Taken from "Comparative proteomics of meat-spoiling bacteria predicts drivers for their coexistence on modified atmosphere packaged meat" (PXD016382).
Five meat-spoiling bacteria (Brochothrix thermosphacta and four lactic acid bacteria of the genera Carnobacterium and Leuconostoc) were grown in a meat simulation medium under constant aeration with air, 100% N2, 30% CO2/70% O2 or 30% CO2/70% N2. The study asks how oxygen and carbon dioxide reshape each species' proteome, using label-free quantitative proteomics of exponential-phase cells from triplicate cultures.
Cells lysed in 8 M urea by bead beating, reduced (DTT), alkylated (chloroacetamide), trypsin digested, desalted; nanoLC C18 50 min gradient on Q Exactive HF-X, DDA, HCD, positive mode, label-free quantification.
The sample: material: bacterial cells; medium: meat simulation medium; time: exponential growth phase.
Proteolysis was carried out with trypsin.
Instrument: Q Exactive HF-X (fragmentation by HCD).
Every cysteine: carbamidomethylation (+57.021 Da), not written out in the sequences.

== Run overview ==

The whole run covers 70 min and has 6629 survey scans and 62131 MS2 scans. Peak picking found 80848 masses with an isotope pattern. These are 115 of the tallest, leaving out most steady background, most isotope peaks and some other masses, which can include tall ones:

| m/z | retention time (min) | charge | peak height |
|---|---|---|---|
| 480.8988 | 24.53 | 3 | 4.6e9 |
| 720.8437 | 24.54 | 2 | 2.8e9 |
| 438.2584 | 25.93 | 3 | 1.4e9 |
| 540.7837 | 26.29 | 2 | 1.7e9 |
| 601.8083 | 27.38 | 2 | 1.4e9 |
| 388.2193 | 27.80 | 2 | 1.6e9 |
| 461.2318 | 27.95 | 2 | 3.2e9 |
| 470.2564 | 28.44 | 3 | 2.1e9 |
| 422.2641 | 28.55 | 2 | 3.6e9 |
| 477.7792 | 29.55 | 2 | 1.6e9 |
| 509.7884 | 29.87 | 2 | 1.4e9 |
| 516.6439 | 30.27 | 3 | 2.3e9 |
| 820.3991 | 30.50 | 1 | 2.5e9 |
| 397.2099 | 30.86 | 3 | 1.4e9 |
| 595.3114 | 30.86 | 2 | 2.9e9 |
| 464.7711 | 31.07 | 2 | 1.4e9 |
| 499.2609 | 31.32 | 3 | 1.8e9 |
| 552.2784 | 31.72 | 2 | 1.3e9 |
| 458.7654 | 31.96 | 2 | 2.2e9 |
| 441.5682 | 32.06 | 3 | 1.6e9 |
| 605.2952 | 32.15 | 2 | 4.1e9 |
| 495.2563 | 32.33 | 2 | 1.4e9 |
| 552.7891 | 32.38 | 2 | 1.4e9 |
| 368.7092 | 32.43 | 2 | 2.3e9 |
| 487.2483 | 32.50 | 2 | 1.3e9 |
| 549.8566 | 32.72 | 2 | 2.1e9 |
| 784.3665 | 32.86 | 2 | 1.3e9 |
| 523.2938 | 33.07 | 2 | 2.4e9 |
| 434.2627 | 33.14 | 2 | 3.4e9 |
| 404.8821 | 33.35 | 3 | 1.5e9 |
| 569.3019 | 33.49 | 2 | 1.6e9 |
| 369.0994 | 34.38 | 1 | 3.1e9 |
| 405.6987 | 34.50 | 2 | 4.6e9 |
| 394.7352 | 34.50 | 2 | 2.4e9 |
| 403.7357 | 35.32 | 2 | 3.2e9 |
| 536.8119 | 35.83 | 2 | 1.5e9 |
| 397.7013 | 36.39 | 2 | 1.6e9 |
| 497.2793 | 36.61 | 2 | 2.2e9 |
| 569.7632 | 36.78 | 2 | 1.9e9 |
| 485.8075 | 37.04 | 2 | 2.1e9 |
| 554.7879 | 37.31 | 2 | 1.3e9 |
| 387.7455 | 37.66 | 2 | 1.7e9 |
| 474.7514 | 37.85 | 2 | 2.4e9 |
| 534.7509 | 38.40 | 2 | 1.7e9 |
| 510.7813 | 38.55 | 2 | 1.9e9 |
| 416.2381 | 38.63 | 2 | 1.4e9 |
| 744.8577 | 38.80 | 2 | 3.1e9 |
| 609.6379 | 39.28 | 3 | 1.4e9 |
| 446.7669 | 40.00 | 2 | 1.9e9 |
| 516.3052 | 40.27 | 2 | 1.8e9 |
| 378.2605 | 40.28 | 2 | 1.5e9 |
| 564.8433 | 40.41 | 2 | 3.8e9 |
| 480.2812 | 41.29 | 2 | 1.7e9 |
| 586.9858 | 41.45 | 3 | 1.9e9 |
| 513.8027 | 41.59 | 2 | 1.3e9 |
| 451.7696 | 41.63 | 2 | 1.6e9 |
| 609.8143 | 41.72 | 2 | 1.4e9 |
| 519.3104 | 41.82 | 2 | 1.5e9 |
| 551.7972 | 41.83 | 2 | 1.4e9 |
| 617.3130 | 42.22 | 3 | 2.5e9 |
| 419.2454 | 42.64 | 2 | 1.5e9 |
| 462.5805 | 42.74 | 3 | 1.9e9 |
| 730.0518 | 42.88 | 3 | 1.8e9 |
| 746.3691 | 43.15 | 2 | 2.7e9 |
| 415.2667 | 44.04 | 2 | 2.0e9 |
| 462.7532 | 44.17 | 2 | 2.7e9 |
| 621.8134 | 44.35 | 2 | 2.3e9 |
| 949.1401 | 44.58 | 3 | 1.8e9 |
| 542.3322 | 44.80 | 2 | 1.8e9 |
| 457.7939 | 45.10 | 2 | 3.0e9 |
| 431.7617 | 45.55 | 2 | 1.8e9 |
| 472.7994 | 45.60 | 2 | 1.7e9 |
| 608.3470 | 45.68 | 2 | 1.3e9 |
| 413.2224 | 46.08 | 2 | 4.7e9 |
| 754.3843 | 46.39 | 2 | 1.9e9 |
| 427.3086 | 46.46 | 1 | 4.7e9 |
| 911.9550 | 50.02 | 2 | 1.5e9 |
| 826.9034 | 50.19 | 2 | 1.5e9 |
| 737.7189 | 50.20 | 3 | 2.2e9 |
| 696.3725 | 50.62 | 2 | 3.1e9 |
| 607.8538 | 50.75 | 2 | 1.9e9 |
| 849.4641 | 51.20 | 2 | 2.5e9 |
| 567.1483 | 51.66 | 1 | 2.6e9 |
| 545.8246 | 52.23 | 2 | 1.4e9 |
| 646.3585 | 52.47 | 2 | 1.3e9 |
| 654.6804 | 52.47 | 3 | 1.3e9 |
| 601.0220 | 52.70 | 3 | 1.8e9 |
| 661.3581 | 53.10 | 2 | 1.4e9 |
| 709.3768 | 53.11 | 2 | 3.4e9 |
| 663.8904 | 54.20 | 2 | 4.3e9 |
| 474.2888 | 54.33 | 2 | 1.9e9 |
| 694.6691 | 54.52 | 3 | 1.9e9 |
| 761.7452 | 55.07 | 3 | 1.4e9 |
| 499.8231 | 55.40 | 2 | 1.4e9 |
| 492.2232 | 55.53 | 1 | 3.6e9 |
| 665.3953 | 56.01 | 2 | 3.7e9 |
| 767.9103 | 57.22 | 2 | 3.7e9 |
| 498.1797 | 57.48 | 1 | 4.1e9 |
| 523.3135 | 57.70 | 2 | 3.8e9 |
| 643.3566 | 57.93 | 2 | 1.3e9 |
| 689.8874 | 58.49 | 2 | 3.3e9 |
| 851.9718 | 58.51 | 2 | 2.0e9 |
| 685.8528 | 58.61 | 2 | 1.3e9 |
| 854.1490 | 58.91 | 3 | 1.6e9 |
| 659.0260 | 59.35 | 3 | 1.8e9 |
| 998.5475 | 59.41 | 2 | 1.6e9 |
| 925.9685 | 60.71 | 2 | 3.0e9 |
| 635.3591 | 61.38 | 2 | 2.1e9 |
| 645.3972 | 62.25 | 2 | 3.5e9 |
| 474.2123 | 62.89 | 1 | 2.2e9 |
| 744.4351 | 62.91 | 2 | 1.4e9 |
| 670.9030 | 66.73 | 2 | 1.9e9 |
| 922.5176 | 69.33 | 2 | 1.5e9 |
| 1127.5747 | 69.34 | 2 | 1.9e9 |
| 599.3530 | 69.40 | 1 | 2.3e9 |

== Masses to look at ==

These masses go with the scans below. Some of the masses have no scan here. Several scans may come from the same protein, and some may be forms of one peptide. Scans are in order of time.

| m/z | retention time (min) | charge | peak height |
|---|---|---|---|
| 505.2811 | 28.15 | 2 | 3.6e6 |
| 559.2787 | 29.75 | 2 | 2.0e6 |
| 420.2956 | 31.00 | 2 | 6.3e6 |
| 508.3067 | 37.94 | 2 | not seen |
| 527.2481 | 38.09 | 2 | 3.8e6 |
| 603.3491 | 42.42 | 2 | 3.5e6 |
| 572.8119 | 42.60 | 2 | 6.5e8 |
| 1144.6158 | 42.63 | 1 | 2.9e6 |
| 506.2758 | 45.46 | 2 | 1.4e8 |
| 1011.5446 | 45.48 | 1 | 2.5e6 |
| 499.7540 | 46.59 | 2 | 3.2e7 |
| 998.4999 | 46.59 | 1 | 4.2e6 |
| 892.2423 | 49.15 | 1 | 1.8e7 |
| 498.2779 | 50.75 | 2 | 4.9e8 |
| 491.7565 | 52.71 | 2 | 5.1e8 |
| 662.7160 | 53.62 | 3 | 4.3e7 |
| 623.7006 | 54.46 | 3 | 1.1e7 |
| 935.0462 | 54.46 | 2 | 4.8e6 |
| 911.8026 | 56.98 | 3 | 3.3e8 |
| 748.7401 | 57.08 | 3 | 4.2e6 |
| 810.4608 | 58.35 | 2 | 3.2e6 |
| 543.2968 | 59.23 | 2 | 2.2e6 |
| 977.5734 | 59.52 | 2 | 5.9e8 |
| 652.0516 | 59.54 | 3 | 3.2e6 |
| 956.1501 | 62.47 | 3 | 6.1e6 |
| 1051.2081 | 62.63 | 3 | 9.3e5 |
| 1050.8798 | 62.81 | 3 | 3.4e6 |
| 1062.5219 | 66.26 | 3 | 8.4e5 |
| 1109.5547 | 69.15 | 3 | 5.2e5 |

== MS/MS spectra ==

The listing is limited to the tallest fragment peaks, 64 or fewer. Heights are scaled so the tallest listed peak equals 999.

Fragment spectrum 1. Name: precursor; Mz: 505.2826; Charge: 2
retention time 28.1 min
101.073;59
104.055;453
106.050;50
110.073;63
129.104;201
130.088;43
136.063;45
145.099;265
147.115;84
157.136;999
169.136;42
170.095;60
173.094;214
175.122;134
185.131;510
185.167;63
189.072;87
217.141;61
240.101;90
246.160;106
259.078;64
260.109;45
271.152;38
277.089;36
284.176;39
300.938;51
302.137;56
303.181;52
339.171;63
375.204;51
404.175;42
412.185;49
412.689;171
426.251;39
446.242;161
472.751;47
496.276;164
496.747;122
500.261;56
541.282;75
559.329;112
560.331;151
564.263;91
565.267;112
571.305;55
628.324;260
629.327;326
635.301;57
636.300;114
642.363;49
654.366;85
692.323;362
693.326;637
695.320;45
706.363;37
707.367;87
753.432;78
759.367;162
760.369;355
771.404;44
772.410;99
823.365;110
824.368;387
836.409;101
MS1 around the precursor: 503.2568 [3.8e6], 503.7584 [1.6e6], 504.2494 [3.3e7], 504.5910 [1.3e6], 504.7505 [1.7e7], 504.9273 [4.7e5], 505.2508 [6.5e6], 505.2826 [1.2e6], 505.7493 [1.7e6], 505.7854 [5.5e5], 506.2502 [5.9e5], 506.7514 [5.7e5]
Match: not identified

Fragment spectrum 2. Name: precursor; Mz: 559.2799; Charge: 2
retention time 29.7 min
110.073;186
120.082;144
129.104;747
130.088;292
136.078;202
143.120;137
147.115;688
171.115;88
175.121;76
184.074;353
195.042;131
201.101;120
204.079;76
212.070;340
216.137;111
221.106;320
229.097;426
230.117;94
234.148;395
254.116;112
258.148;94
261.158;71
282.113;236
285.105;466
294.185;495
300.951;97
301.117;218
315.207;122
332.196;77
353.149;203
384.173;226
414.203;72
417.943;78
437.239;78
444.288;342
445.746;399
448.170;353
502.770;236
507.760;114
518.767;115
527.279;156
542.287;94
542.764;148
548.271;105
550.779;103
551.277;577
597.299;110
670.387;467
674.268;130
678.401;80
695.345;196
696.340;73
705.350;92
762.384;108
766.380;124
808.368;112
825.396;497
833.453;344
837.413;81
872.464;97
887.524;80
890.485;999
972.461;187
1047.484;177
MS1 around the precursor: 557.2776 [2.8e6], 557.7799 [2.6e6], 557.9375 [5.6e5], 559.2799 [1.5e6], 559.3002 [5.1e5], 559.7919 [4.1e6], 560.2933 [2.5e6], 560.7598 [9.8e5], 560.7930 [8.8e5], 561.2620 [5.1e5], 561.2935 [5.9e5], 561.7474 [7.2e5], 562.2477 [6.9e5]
Match: M[+15.9949]HYPEPISK, probability 99%
Explained peaks:
147.115,y1 +K
234.148,y2 +S
444.288,y4 +PI
670.387,y6 +PE
833.453,y7 +Y
285.105,b2 +M[+15.9949]H
448.170,b3 +Y
674.268,b5 +PE
129.104,y1-H2O
130.088,y1-NH3
216.137,y2-H2O
221.106,b2-CH4SO
384.173,b3-CH4SO
527.279,precursor-CH4SO^2+
110.073,immonium H
136.078,immonium Y
Probably co-isolated: NNPDRVEFK (2+), giving b2 229.097, y2 294.185, y5 678.401, b7 825.396, y7 890.485, b8 972.461

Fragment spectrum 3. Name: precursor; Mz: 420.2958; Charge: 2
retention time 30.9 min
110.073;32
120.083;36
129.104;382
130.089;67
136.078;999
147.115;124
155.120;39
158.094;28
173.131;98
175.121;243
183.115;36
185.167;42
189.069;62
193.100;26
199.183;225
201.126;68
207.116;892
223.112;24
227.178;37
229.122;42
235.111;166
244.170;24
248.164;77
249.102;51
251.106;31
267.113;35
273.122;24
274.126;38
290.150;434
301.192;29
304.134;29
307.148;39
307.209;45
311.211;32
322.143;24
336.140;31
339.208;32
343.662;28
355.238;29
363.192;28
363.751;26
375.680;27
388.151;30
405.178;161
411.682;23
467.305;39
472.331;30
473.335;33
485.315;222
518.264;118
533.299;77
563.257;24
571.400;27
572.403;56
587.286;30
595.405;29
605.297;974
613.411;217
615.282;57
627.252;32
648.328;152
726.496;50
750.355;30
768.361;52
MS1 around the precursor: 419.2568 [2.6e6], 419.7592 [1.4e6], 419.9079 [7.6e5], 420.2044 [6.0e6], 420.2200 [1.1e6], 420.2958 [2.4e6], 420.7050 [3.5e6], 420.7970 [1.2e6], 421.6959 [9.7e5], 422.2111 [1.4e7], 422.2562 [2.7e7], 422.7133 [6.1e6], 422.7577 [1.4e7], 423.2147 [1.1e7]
Match: LIKPAGIK, probability 90%
Explained peaks:
147.115,y1 +K
485.315,y5
613.411,y6 +K
307.209,y6^2+
726.496,y7 +I
363.751,y7^2+
227.178,b2 +LI
129.104,y1-H2O
130.089,y1-NH3
355.238,y7-NH3^2+
199.183,a2
Probably co-isolated: AYSIDDR (2+), giving y1 175.121, b2 235.111, y2 290.150, b3 322.143, y3 405.178, y4 518.264, y5 605.297, y6 768.361

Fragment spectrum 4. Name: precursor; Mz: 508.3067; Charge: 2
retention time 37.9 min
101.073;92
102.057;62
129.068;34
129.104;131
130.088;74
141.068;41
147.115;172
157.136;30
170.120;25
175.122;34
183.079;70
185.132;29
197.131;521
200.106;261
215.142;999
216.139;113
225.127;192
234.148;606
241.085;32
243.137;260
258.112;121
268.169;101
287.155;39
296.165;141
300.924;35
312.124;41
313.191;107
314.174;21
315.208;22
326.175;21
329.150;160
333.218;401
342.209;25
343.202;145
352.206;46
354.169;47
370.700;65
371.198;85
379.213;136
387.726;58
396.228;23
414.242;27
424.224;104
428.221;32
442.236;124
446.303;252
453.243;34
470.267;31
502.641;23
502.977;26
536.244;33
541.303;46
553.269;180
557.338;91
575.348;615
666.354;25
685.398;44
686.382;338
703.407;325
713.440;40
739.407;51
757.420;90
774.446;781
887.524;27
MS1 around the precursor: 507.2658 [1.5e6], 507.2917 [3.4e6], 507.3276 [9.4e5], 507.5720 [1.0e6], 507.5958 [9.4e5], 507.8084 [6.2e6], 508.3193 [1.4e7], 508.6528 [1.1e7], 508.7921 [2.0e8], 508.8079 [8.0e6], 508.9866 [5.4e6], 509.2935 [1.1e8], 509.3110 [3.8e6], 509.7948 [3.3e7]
Match: unassigned

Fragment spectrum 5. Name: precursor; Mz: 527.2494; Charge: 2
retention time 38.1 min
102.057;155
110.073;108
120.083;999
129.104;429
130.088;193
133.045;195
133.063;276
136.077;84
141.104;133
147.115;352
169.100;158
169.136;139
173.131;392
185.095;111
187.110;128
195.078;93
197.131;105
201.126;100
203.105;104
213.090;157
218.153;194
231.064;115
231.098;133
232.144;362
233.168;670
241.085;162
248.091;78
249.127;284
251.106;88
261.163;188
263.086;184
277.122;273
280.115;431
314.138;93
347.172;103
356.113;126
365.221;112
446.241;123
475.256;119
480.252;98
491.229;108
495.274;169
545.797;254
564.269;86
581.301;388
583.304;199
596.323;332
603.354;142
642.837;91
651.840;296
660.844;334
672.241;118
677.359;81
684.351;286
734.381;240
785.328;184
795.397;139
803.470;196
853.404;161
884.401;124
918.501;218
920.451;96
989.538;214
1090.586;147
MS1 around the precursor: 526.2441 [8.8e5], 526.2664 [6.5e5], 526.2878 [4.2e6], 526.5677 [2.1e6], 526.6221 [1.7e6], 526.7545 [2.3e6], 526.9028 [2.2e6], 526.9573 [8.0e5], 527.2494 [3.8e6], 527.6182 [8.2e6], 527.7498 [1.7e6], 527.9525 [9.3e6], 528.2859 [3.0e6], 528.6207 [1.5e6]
Match: EEDVTDFAK, probability 99%
Explained peaks:
147.115,y1 +K
218.153,y2 +A
365.221,y3 +F
480.252,y4 +D
581.301,y5 +T
795.397,y7 +DV
129.104,y1-H2O
130.088,y1-NH3
201.126,y2-NH3
564.269,y5-NH3
241.085,b2-H2O
356.113,b3-H2O
102.057,a1
231.098,a2
120.083,immonium F
Probably co-isolated: CFDDENITHVDGR (3+), giving y2 232.144, y3 347.172, y4 446.241, y5 583.304, y6 684.351

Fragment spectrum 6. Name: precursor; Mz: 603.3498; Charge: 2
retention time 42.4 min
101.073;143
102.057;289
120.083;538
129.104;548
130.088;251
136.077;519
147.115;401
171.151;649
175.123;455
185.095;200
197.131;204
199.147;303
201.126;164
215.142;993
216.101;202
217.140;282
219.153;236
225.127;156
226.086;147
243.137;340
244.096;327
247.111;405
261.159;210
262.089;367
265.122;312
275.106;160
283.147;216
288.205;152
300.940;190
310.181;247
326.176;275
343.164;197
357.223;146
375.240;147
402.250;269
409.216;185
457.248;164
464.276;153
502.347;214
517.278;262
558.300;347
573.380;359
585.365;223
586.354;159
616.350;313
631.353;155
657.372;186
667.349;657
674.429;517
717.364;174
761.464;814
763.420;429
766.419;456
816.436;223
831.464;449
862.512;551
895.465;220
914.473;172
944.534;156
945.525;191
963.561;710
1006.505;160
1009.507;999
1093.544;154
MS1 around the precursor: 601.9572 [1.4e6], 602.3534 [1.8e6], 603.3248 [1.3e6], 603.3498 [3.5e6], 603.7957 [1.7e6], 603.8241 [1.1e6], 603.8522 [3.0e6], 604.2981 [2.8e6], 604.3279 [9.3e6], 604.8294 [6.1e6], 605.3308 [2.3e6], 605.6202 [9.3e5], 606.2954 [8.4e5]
Match: ELTTSTATIIR, probability 98%
Explained peaks:
175.123,y1 +R
288.205,y2 +I
502.347,y4 +TI
573.380,y5 +A
674.429,y6 +T
761.464,y7 +S
862.512,y8 +T
963.561,y9 +T
243.137,b2 +EL
225.127,b2-H2O
326.176,b3-H2O
102.057,a1
215.142,a2
Probably co-isolated: LSNEFVDAGVR (2+), giving b2 201.126, y4 402.250, y5 517.278, y6 616.350, y7 763.420, y9 1006.505, y10 1093.544

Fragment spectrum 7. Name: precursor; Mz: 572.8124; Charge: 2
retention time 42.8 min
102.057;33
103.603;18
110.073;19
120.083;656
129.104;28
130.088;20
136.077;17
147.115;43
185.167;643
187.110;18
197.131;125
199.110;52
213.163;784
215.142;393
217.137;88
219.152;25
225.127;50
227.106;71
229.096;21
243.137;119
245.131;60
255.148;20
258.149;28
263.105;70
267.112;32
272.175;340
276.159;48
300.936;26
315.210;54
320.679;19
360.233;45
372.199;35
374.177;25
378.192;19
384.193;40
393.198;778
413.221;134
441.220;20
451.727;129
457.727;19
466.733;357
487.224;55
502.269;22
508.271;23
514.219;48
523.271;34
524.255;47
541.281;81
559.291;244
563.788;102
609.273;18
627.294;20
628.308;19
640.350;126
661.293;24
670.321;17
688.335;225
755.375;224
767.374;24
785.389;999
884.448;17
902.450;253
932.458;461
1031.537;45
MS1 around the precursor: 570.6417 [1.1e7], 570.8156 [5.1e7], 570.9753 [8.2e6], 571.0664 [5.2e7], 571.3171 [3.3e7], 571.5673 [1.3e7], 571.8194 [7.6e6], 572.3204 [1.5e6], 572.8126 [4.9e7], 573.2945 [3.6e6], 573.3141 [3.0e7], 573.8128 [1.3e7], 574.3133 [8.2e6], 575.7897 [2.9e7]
Match: IVFPEGTEPR, probability 99%
Explained peaks:
272.175,y2 +PR
502.269,y4 +TE
559.291,y5 +G
688.335,y6 +E
785.389,y7 +P
393.198,y7^2+
932.458,y8 +F
466.733,y8^2+
1031.537,y9 +V
213.163,b2 +IV
360.233,b3 +F
255.148,y2-NH3
384.193,y3-NH3
541.281,y5-H2O
670.321,y6-H2O
767.374,y7-H2O
457.727,y8-H2O^2+
185.167,a2
199.110,int. PE-CO
217.137,int. FP-CO
227.106,int. PE
245.131,int. FP
374.177,int. FPE
514.219,int. PEGTE
102.057,immonium E
120.083,immonium F

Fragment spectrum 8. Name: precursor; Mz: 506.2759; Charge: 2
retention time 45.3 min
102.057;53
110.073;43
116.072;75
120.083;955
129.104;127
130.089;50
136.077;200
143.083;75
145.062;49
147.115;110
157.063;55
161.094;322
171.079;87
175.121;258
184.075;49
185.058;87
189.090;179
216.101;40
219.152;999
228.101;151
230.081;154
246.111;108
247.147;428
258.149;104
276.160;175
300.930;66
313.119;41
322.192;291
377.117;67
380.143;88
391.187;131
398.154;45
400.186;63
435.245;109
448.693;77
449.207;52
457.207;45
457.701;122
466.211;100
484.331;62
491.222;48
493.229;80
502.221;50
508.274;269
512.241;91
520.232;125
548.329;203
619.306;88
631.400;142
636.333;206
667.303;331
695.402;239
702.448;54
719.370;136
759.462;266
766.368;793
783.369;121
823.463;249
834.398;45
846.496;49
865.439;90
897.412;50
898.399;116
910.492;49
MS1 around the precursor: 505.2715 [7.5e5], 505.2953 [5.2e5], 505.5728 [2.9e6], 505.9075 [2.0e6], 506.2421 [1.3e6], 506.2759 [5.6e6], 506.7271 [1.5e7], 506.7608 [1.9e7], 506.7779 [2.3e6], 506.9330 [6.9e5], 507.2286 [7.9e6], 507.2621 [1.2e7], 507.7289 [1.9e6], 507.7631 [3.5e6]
Match: TSGAFIM[+15.9949]LR, probability 99%
Explained peaks:
175.121,y1 +R
435.245,y3 +M[+15.9949]L
548.329,y4 +I
695.402,y5 +F
823.463,y7 +GA
910.492,y8 +S
189.090,b2 +TS
246.111,b3 +G
484.331,y4-CH4SO
631.400,y5-CH4SO
759.462,y7-CH4SO
846.496,y8-CH4SO
171.079,b2-H2O
228.101,b3-H2O
161.094,a2
216.101,int. SGA
120.083,immonium F
Probably co-isolated: FVVFEDEK (2+), giving y1 147.115, b2 247.147, y2 276.160, y3 391.187, y4 520.232, y5 667.303, y6 766.368, y7 865.439

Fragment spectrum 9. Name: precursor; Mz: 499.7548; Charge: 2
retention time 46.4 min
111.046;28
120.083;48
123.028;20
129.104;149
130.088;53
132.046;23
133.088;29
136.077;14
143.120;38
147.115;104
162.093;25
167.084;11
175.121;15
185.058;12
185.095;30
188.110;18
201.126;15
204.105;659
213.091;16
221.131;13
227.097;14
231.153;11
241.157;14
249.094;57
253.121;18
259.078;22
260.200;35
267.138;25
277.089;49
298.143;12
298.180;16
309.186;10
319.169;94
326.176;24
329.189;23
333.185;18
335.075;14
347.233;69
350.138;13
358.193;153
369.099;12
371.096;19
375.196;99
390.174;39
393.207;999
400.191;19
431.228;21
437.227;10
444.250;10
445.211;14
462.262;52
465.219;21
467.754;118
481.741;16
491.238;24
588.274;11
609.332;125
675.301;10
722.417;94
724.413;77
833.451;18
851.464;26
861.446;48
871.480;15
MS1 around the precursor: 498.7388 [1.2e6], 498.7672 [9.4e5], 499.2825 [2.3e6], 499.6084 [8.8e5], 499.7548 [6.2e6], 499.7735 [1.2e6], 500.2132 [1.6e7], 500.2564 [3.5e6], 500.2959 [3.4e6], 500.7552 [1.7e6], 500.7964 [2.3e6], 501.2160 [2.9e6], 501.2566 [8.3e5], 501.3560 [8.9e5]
Match: M[+15.9949]ELFDSLK, probability 99%
Explained peaks:
147.115,y1 +K
260.200,y2 +L
347.233,y3 +S
462.262,y4 +D
609.332,y5 +F
722.417,y6 +L
851.464,y7 +E
277.089,b2 +M[+15.9949]E
390.174,b3 +L
129.104,y1-H2O
130.088,y1-NH3
444.250,y4-H2O
833.451,y7-H2O
213.091,b2-CH4SO
259.078,b2-H2O
326.176,b3-CH4SO
588.274,b5-CH4SO
249.094,a2
467.754,precursor-CH4SO^2+
491.238,precursor-NH3^2+
350.138,int. FDS
120.083,immonium F

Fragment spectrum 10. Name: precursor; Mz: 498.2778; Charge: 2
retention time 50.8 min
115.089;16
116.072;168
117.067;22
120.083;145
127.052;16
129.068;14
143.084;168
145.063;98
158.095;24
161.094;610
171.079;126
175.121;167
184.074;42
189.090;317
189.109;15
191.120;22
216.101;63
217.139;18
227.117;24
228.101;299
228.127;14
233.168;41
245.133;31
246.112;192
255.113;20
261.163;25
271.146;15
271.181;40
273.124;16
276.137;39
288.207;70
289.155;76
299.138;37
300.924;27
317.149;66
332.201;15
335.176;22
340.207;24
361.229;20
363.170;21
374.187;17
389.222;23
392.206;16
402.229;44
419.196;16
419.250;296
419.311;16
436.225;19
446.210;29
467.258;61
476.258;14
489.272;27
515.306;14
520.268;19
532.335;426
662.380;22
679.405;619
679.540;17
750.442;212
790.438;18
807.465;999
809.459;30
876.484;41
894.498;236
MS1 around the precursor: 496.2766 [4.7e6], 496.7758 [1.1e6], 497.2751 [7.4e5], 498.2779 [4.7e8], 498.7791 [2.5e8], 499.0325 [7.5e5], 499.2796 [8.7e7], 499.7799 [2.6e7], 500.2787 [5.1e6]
Relative to scan 8, the neutral mass is about 16.00 Da lighter. The peaks in common include that scan's b2, b3 and y1. Shifted by that mass: that scan's y3 to 419.250, y4 to 532.335, y5 to 679.405, y7 to 807.465, y8 to 894.498.
Match: TSGAFIMLR, probability 99%
Explained peaks:
175.121,y1 +R
288.207,y2 +L
419.250,y3 +M
532.335,y4 +I
679.405,y5 +F
340.207,y5^2+
750.442,y6 +A
807.465,y7 +G
894.498,y8 +S
189.090,b2 +TS
246.112,b3 +G
317.149,b4 +A
158.095,y1-NH3
271.181,y2-NH3
515.306,y4-NH3
662.380,y5-NH3
790.438,y7-NH3
876.484,y8-H2O
171.079,b2-H2O
228.101,b3-H2O
299.138,b4-H2O
446.210,b5-H2O
161.094,a2
289.155,a4
489.272,precursor-H2O^2+
117.067,int. SG-CO
127.052,int. SG-H2O
129.068,int. GA
145.063,int. SG
216.101,int. SGA
217.139,int. IM-CO
233.168,int. FI-CO
245.133,int. IM
261.163,int. FI
276.137,int. GAF
332.201,int. AFI
363.170,int. SGAF
389.222,int. GAFI
392.206,int. FIM
120.083,immonium F

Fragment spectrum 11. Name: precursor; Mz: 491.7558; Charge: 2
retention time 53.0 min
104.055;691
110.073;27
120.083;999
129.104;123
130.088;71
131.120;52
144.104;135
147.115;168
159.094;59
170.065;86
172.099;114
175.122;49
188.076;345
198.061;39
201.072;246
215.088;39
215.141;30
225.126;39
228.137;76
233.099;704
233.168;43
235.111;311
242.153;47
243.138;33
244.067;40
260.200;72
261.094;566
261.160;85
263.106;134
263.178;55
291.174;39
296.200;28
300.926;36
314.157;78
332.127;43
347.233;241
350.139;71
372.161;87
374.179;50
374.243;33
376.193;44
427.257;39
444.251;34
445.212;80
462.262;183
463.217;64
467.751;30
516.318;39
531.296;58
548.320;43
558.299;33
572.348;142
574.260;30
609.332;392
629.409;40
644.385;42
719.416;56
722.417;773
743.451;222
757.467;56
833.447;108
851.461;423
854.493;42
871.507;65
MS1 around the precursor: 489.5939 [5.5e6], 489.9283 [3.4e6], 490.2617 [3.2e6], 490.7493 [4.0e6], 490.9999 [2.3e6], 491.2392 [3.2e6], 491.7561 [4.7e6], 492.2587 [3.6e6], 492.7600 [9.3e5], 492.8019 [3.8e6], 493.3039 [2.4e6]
Relative to scan 9, the neutral mass is about 16.00 Da lighter. Shared peaks include scan 9's y1, y2, y3, y4, y5, y6 and y7. Moved by the same mass: scan 9's b2 to 261.094, b3 to 374.179.
Match: MELFDSLK, probability 99%
Explained peaks:
147.115,y1 +K
260.200,y2 +L
347.233,y3 +S
462.262,y4 +D
609.332,y5 +F
722.417,y6 +L
851.461,y7 +E
261.094,b2 +ME
374.179,b3 +L
129.104,y1-H2O
130.088,y1-NH3
444.251,y4-H2O
833.447,y7-H2O
233.099,a2
215.141,int. EL-CO
225.126,int. EL-H2O
235.111,int. FD-CO
243.138,int. EL
263.106,int. FD
332.127,int. FDS-H2O
350.139,int. FDS
376.193,int. LFD
104.055,immonium M
120.083,immonium F

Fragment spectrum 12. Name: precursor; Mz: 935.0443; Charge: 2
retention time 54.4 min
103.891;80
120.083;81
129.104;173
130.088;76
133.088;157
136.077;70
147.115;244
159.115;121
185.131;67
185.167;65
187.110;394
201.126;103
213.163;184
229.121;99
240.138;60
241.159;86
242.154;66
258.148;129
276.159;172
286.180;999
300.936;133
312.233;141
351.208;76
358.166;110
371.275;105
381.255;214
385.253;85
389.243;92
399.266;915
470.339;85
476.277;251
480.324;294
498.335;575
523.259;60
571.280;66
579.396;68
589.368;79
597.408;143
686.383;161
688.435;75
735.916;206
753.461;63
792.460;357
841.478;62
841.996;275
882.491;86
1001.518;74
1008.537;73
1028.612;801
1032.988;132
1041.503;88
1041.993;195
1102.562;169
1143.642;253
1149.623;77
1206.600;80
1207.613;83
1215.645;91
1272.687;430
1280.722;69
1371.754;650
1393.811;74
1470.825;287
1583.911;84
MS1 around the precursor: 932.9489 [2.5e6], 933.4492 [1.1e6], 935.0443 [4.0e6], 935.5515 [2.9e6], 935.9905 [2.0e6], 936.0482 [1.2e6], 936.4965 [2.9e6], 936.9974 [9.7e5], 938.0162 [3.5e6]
Match: SVVLVVEDPKDVISLEK, probability 99%
Explained peaks:
147.115,y1 +K
276.159,y2 +E
389.243,y3 +L
476.277,y4 +S
589.368,y5 +I
688.435,y6 +V
1028.612,y9 +PKD
1143.642,y10 +D
1272.687,y11 +E
1371.754,y12 +V
686.383,y12^2+
1470.825,y13 +V
735.916,y13^2+
1583.911,y14 +L
792.460,y14^2+
841.996,y15^2+ +V
187.110,b2 +SV
286.180,b3 +V
399.266,b4 +L
498.335,b5 +V
597.408,b6 +V
841.478,b8 +ED
1280.722,b12
1393.811,b13 +I
129.104,y1-H2O
130.088,y1-NH3
258.148,y2-H2O
381.255,b4-H2O
480.324,b5-H2O
579.396,b6-H2O
159.115,a2
470.339,a5
185.167,int. VL-CO
201.126,int. IS
213.163,int. VL
312.233,int. VVL
Probably co-isolated: DLEVAQLTDENANVALR (2+), giving b2 229.121, b3 358.166, y9 1001.518, y10 1102.562, y11 1215.645

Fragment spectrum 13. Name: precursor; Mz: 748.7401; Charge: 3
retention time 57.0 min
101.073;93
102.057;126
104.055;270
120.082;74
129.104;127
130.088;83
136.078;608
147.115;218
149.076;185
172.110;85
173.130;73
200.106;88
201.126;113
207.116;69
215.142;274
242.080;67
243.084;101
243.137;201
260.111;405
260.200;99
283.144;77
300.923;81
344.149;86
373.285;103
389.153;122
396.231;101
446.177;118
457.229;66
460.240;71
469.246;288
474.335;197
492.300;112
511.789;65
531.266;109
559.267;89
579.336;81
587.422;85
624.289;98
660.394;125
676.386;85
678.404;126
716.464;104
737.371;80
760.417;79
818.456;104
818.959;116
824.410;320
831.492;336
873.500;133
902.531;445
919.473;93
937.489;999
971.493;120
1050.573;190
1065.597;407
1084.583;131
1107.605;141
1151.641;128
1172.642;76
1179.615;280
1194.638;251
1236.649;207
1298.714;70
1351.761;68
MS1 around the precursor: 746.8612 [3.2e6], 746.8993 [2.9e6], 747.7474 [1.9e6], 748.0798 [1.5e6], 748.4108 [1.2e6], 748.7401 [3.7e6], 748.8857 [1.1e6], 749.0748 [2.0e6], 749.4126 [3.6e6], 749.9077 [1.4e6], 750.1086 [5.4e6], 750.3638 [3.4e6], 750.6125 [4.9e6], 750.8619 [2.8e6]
Match: LAHGLSVGSDIEYADEITLLK, probability 99%
Explained peaks:
147.115,y1 +K
260.200,y2 +L
373.285,y3 +L
474.335,y4 +T
587.422,y5 +I
716.464,y6 +E
831.492,y7 +D
902.531,y8 +A
1065.597,y9 +Y
1194.638,y10 +E
492.300,b5
579.336,b6 +S
678.404,b7 +V
937.489,b10 +GSD
469.246,b10^2+
1050.573,b11 +I
1179.615,b12 +E
129.104,y1-H2O
130.088,y1-NH3
660.394,b7-H2O
919.473,b10-H2O
460.240,b10-H2O^2+
173.130,int. LS-CO
201.126,int. LS
215.142,int. IT
243.137,int. IE
102.057,immonium E
136.078,immonium Y

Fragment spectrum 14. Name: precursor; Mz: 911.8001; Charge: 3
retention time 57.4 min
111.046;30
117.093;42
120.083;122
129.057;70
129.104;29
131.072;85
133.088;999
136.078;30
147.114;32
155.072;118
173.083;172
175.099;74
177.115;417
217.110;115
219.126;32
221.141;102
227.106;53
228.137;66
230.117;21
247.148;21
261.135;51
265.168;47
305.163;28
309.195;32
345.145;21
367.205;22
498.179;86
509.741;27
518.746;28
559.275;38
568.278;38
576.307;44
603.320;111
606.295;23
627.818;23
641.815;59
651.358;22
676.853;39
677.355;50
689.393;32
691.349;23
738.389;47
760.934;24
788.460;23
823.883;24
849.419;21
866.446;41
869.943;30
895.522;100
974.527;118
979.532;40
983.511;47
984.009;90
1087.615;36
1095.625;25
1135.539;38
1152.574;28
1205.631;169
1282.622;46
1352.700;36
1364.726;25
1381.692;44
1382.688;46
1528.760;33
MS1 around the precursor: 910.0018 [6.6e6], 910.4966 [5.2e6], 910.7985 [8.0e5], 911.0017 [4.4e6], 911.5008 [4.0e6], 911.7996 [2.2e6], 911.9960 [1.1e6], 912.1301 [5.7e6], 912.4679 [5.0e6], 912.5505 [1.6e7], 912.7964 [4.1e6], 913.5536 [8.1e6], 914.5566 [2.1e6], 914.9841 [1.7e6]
Match: APDSEVAGHATVFVFPELQSGNIGYK, probability 90%
Explained peaks:
147.114,y1 +K
367.205,y3 +GY
651.358,y6 +GNI
738.389,y7 +S
866.446,y8 +Q
979.532,y9 +L
1205.631,y11 +PE
603.320,y11^2+
1352.700,y12 +F
676.853,y12^2+
518.746,b11^2+
568.278,b12^2+ +V
1282.622,b13 +F
641.815,b13^2+
1381.692,b14 +V
691.349,b14^2+
1528.760,b15 +F
129.104,y1-H2O
849.419,y8-NH3
509.741,b11-H2O^2+
559.275,b12-H2O^2+
228.137,int. VAG
120.083,immonium F
136.078,immonium Y
677.355,y12^2+ isotope
1382.688,b14 isotope

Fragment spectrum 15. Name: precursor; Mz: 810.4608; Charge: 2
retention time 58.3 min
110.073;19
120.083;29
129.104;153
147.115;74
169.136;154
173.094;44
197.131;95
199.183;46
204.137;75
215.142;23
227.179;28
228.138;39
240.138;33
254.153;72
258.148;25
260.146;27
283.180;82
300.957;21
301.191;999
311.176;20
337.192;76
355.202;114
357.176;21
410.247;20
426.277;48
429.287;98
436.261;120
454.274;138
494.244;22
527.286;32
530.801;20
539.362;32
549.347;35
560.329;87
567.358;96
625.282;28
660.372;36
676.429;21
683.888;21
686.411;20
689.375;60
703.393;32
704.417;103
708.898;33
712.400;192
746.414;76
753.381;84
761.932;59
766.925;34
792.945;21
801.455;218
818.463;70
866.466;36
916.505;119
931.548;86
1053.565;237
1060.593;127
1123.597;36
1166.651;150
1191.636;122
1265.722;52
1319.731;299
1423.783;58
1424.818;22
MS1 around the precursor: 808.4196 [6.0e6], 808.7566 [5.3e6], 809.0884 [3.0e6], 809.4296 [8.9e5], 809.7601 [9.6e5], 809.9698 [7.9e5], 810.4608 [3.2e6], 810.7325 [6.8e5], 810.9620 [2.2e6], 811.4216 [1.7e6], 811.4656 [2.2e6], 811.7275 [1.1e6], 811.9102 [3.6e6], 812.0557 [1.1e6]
Match: no reliable match

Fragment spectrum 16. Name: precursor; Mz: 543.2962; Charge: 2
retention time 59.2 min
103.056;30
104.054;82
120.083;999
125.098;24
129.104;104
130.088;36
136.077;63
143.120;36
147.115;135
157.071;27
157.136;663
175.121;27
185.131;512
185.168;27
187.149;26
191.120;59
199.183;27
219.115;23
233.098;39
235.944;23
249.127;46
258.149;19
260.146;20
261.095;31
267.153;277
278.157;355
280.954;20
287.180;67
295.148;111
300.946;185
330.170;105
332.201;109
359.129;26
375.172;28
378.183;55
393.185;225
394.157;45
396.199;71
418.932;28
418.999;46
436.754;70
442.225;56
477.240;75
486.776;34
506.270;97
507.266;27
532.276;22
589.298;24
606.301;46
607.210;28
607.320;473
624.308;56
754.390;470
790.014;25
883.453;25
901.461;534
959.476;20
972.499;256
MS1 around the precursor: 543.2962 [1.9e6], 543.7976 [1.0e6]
Match: LAFFTIDMK, probability 99%
Explained peaks:
147.115,y1 +K
278.157,y2 +M
393.185,y3 +D
506.270,y4 +I
607.320,y5 +T
754.390,y6 +F
901.461,y7 +F
972.499,y8 +A
185.131,b2 +LA
332.201,b3 +F
129.104,y1-H2O
130.088,y1-NH3
260.146,y2-H2O
375.172,y3-H2O
883.453,y7-H2O
442.225,y7-H2O^2+
157.136,a2
191.120,int. AF-CO
219.115,int. AF
249.127,int. FT
267.153,int. FF-CO
295.148,int. FF
330.170,int. TID
378.183,int. FFT-H2O
396.199,int. FFT
477.240,int. FTID
104.054,immonium M
120.083,immonium F

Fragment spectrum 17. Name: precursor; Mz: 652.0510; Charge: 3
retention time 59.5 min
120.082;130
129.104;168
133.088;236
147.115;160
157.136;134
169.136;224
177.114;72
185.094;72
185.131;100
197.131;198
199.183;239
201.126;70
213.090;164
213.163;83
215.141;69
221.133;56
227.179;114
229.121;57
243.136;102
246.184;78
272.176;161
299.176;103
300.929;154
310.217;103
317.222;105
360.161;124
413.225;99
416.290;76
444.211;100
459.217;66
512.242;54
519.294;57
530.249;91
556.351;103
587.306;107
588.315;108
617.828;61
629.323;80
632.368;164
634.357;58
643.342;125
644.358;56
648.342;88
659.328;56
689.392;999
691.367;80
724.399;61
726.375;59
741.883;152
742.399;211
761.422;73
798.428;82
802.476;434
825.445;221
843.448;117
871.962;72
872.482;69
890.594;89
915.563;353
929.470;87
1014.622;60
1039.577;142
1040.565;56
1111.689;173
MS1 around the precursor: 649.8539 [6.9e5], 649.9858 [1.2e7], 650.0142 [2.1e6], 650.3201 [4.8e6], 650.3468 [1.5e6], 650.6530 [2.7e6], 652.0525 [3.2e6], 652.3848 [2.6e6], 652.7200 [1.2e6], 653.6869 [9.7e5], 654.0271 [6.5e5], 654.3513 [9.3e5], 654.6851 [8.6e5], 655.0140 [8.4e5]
Match: LASEELVTPVLIGSEVAVK, probability 99%
Explained peaks:
147.115,y1 +K
246.184,y2 +V
317.222,y3 +A
416.290,y4 +V
632.368,y6 +SE
689.392,y7 +G
802.476,y8 +I
915.563,y9 +L
1014.622,y10 +V
1111.689,y11 +P
556.351,y11^2+
185.131,b2 +LA
530.249,b5 +SEE
643.342,b6 +L
742.399,b7 +V
843.448,b8 +T
1039.577,b10 +PV
129.104,y1-H2O
512.242,b5-H2O
724.399,b7-H2O
825.445,b8-H2O
157.136,a2
169.136,int. PV-CO
197.131,int. PV
199.183,int. LI-CO
201.126,int. VT
213.163,int. LV
215.141,int. EL-CO
227.179,int. LI
229.121,int. EV
243.136,int. EL
310.217,int. PVL
459.217,int. SEEL

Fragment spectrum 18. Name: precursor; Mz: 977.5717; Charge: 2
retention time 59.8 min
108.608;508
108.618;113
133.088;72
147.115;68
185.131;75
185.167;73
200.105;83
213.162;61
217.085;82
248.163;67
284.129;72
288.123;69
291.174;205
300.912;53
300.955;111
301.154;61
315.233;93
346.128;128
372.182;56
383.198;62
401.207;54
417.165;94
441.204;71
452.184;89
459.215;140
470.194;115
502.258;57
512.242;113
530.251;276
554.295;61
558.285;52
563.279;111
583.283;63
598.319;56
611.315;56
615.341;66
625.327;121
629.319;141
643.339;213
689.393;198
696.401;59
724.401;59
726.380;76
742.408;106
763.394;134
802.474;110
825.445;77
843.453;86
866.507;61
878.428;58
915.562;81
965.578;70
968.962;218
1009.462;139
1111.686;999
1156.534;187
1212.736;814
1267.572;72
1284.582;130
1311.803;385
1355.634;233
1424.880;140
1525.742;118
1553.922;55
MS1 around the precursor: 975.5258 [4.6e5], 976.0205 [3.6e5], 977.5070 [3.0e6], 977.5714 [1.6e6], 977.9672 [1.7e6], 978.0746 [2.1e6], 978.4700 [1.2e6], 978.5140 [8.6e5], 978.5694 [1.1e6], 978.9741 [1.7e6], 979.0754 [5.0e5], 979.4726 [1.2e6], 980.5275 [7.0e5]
The same neutral mass as scan 17, in a different charge state and at about the same time. The peaks in common include that scan's b6, b7, b8, y1, y7, y8, y9 and y11.
Match: LASEELVTPVLIGSEVAVK, probability 99%
Explained peaks:
147.115,y1 +K
689.393,y7
802.474,y8 +I
915.562,y9 +L
1111.686,y11 +PV
1212.736,y12 +T
1311.803,y13 +V
1424.880,y14 +L
1553.922,y15 +E
185.131,b2 +LA
401.207,b4 +SE
530.251,b5 +E
643.339,b6 +L
742.408,b7 +V
843.453,b8 +T
615.341,y6-NH3
383.198,b4-H2O
512.242,b5-H2O
625.327,b6-H2O
724.401,b7-H2O
825.445,b8-H2O
502.258,a5
185.167,int. LV-CO
213.162,int. LV
217.085,int. SE
288.123,int. ASE
346.128,int. SEE
372.182,int. EEL
417.165,int. ASEE
459.215,int. SEEL

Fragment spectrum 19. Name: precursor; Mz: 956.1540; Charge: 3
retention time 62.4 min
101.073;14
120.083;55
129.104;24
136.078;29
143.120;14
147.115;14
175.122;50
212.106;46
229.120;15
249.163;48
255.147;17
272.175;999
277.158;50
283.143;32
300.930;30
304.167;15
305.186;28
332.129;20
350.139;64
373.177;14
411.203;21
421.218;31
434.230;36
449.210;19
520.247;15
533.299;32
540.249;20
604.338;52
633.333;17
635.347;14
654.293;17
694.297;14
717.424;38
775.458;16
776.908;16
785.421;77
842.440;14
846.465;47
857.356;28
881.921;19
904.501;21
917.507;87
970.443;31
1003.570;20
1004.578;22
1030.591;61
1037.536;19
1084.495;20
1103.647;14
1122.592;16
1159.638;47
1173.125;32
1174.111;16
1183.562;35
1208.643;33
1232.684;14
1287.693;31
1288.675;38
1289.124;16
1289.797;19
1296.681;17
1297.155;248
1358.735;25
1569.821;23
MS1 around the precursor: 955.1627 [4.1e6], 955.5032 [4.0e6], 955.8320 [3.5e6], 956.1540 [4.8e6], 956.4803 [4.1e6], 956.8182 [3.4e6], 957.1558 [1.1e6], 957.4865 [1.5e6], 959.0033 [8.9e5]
Match: YLFSDCAINVNPNAQELAEIAVESAK, probability 99%
Explained peaks:
147.115,y1 +K
305.186,y3 +SA
434.230,y4 +E
533.299,y5 +V
604.338,y6 +A
717.424,y7 +I
846.465,y8 +E
917.507,y9 +A
1030.591,y10 +L
1159.638,y11 +E
1287.693,y12 +Q
1358.735,y13 +A
1569.821,y15 +PN
785.421,y15^2+
842.440,y16^2+ +N
277.158,b2 +YL
857.356,b7
970.443,b8 +I
1084.495,b9 +N
1183.562,b10 +V
129.104,y1-H2O
635.347,y12-H2O^2+
776.908,y15-NH3^2+
249.163,a2
283.143,int. PNA
411.203,int. PNAQ
540.249,int. PNAQE
101.073,immonium Q
120.083,immonium F
136.078,immonium Y
Probably co-isolated: FSDVAGAEEEKQELVEVVEFLKDPR (3+), giving y1 175.122, y2 272.175, b3 350.139, b4 449.210, b5 520.247, y6 775.458, y7 904.501, y8 1003.570

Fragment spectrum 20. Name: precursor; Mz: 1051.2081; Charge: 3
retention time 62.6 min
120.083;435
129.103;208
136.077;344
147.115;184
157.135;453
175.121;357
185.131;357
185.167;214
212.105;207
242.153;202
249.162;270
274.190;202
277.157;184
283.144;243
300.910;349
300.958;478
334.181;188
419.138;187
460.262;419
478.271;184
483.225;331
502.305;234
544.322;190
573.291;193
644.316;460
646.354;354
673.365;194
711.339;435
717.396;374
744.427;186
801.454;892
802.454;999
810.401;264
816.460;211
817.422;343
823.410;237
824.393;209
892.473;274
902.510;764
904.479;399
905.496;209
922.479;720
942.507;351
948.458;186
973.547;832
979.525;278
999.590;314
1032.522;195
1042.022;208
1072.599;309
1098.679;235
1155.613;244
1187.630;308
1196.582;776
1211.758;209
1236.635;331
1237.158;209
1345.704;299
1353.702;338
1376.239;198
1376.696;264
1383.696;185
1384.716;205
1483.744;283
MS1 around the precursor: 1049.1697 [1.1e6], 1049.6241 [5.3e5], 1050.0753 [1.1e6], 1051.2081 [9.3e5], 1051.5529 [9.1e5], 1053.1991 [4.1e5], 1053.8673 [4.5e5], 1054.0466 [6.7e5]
Match: IAQEMAPEIQIDGELQFDAAYVASVGQQK via the M+2 peak, probability 90%
Explained peaks:
147.115,y1 +K
460.262,y4 +GQQ
646.354,y6 +SV
717.396,y7 +A
816.460,y8 +V
979.525,y9 +Y
1236.635,y12 +DAA
1383.696,y13 +F
185.131,b2 +IA
644.316,b6
129.103,y1-H2O
1196.582,y22-NH3^2+
157.135,a2
334.181,int. AYV
120.083,immonium F
136.077,immonium Y

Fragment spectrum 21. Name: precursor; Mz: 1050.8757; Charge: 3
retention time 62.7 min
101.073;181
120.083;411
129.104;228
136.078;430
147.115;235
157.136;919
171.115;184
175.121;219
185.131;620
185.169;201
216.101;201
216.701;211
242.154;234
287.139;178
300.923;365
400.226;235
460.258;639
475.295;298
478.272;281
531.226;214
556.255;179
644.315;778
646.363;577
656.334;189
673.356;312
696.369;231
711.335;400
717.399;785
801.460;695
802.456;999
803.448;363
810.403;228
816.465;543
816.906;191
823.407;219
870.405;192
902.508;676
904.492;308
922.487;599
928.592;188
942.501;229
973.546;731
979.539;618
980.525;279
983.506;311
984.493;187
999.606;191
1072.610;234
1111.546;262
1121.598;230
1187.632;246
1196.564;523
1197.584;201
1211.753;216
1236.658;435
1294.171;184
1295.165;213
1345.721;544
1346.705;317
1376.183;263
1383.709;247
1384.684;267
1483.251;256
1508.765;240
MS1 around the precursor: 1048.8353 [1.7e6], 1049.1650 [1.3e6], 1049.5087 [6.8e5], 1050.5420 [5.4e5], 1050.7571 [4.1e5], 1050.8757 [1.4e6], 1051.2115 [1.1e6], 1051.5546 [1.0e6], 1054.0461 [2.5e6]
Match: IAQEMAPEIQIDGELQFDAAYVASVGQQK via the M+1 peak, probability 90%
Explained peaks:
147.115,y1 +K
460.258,y4 +GQQ
646.363,y6 +SV
717.399,y7 +A
816.465,y8 +V
979.539,y9 +Y
1121.598,y11 +AA
1236.658,y12 +D
1383.709,y13 +F
1483.251,y27^2+
185.131,b2 +IA
644.315,b6
870.405,b8 +PE
983.506,b9 +I
1111.546,b10 +Q
129.104,y1-H2O
400.226,y8-NH3^2+
556.255,b5-NH3
157.136,a2
696.369,int. PEIQID
101.073,immonium Q
120.083,immonium F
136.078,immonium Y

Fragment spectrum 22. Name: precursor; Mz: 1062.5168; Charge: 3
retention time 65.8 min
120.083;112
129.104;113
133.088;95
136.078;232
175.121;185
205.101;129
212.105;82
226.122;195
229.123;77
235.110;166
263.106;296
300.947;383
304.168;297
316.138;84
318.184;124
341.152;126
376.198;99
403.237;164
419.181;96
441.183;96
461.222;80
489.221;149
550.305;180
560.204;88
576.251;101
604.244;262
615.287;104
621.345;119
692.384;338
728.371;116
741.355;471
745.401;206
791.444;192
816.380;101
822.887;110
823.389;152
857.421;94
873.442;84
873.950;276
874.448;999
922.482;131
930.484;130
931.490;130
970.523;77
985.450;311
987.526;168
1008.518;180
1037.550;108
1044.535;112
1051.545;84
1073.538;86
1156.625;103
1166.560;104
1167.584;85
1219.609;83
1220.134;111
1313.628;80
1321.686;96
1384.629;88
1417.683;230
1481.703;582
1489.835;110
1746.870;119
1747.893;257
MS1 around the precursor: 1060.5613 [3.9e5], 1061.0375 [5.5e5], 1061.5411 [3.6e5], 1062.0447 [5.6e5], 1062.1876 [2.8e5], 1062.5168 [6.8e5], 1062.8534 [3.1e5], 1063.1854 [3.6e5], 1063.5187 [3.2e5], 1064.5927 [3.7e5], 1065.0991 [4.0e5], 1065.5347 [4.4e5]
Match: GFVVDNIEIIDPNNYPAM[+15.9949]DEMVAAFVER via the M+1 peak, probability 95%
Explained peaks:
175.121,y1 +R
550.305,y4 +FVE
621.345,y5 +A
692.384,y6 +A
791.444,y7 +V
922.482,y8 +M
1051.545,y9 +E
1166.560,y10 +D
1384.629,y12 +AM[+15.9949]
1481.703,y13 +P
741.355,y13^2+
822.887,y14^2+ +Y
985.450,y17^2+ +PNN
205.101,b2 +GF
304.168,b3 +V
403.237,b4 +V
745.401,b7 +DNI
874.448,b8 +E
987.526,b9 +I
615.287,b6-NH3
728.371,b7-NH3
857.421,b8-NH3
316.138,int. PAM[+15.9949]
318.184,int. AFV
560.204,int. PAM[+15.9949]DE
120.083,immonium F
136.078,immonium Y
823.389,y14^2+ isotope

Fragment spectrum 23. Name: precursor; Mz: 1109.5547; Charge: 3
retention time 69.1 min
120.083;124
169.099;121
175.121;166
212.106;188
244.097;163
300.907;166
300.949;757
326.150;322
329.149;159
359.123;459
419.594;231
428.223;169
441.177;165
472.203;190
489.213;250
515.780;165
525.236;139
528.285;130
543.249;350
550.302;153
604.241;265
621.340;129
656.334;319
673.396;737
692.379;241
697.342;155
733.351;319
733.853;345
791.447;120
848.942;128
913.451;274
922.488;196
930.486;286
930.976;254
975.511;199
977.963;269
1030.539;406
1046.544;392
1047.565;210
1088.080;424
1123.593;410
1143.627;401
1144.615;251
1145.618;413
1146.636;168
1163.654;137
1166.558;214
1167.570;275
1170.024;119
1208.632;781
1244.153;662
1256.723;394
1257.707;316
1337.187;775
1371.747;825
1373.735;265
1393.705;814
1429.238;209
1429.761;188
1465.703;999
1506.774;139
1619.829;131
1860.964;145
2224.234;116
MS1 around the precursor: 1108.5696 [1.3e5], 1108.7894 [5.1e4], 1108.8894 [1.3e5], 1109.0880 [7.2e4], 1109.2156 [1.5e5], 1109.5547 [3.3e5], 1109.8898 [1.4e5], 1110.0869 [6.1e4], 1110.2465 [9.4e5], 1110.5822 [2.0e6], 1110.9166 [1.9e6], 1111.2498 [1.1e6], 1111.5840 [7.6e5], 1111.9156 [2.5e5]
Match: RGFVVDNIEIIDPNNYPAMDEMVAAFVER via the M+2 peak, probability 85%
Explained peaks:
175.121,y1 +R
550.302,y4 +FVE
621.340,y5 +A
692.379,y6 +A
791.447,y7 +V
922.488,y8 +M
1166.558,y10 +DE
1465.703,y13 +PAM
733.351,y13^2+
1030.539,b9
515.780,b9^2+
1143.627,b10 +I
1256.723,b11 +I
1371.747,b12 +D
848.942,b15^2+ +PNN
930.486,b16^2+ +Y
326.150,int. PNN
329.149,int. VDN
441.177,int. DPNN
489.213,int. PNNY
120.083,immonium F
733.853,y13^2+ isotope
1167.570,y10 isotope

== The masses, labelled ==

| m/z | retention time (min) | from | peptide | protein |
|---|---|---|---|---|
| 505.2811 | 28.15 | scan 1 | not assigned | - |
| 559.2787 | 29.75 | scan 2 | M[+15.9949]HYPEPISK | recR |
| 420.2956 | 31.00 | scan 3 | LIKPAGIK | recR |
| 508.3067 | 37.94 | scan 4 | not assigned | - |
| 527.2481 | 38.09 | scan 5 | EEDVTDFAK | recR |
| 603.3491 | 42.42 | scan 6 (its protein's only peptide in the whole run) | ELTTSTATIIR | MurR/RpiR family transcriptional regulator (A0AAW9JQT8) (rests on one peptide) |
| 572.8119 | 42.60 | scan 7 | IVFPEGTEPR | pta |
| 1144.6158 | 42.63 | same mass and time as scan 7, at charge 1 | IVFPEGTEPR | pta |
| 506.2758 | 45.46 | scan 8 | TSGAFIM[+15.9949]LR | pta |
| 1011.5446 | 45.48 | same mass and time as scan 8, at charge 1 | TSGAFIM[+15.9949]LR | pta |
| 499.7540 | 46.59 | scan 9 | M[+15.9949]ELFDSLK | pta |
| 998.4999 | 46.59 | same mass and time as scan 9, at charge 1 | M[+15.9949]ELFDSLK | pta |
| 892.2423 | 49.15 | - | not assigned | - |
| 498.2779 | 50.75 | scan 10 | TSGAFIMLR | pta |
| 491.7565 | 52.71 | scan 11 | MELFDSLK | pta |
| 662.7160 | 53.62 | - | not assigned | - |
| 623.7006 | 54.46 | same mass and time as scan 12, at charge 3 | SVVLVVEDPKDVISLEK | recR |
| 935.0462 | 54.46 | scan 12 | SVVLVVEDPKDVISLEK | recR |
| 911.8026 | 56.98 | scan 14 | APDSEVAGHATVFVFPELQSGNIGYK | pta |
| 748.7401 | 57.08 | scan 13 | LAHGLSVGSDIEYADEITLLK | recR |
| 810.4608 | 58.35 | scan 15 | not assigned | - |
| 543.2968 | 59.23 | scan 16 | LAFFTIDMK | recR |
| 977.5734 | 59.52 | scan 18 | LASEELVTPVLIGSEVAVK | pta |
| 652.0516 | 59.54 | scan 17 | LASEELVTPVLIGSEVAVK | pta |
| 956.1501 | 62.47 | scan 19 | YLFSDCAINVNPNAQELAEIAVESAK | pta |
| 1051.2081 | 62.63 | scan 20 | IAQEMAPEIQIDGELQFDAAYVASVGQQK via the M+2 peak | pta |
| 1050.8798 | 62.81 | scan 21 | IAQEMAPEIQIDGELQFDAAYVASVGQQK via the M+1 peak | pta |
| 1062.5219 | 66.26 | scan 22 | GFVVDNIEIIDPNNYPAM[+15.9949]DEMVAAFVER via the M+1 peak | pta |
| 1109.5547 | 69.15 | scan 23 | RGFVVDNIEIIDPNNYPAMDEMVAAFVER via the M+2 peak | pta |

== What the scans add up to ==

- Scans 2, 3, 5, 12, 13 and 16: 6 peptides of Recombination protein RecR (recR, A0AAW9K0Y4). These scans cover residues 1-9, 28-45, 80-96, 159-166 and 170-190 of its 198 residues.
- Scans 7, 8, 9, 10, 11, 14, 17, 18, 19, 20, 21, 22 and 23: 9 peptides of Phosphate acetyltransferase (pta, A0AAW9JQK3). These scans cover residues 1-8, 18-27, 35-53, 59-87, 148-156, 163-188 and 224-278 of its 326 residues.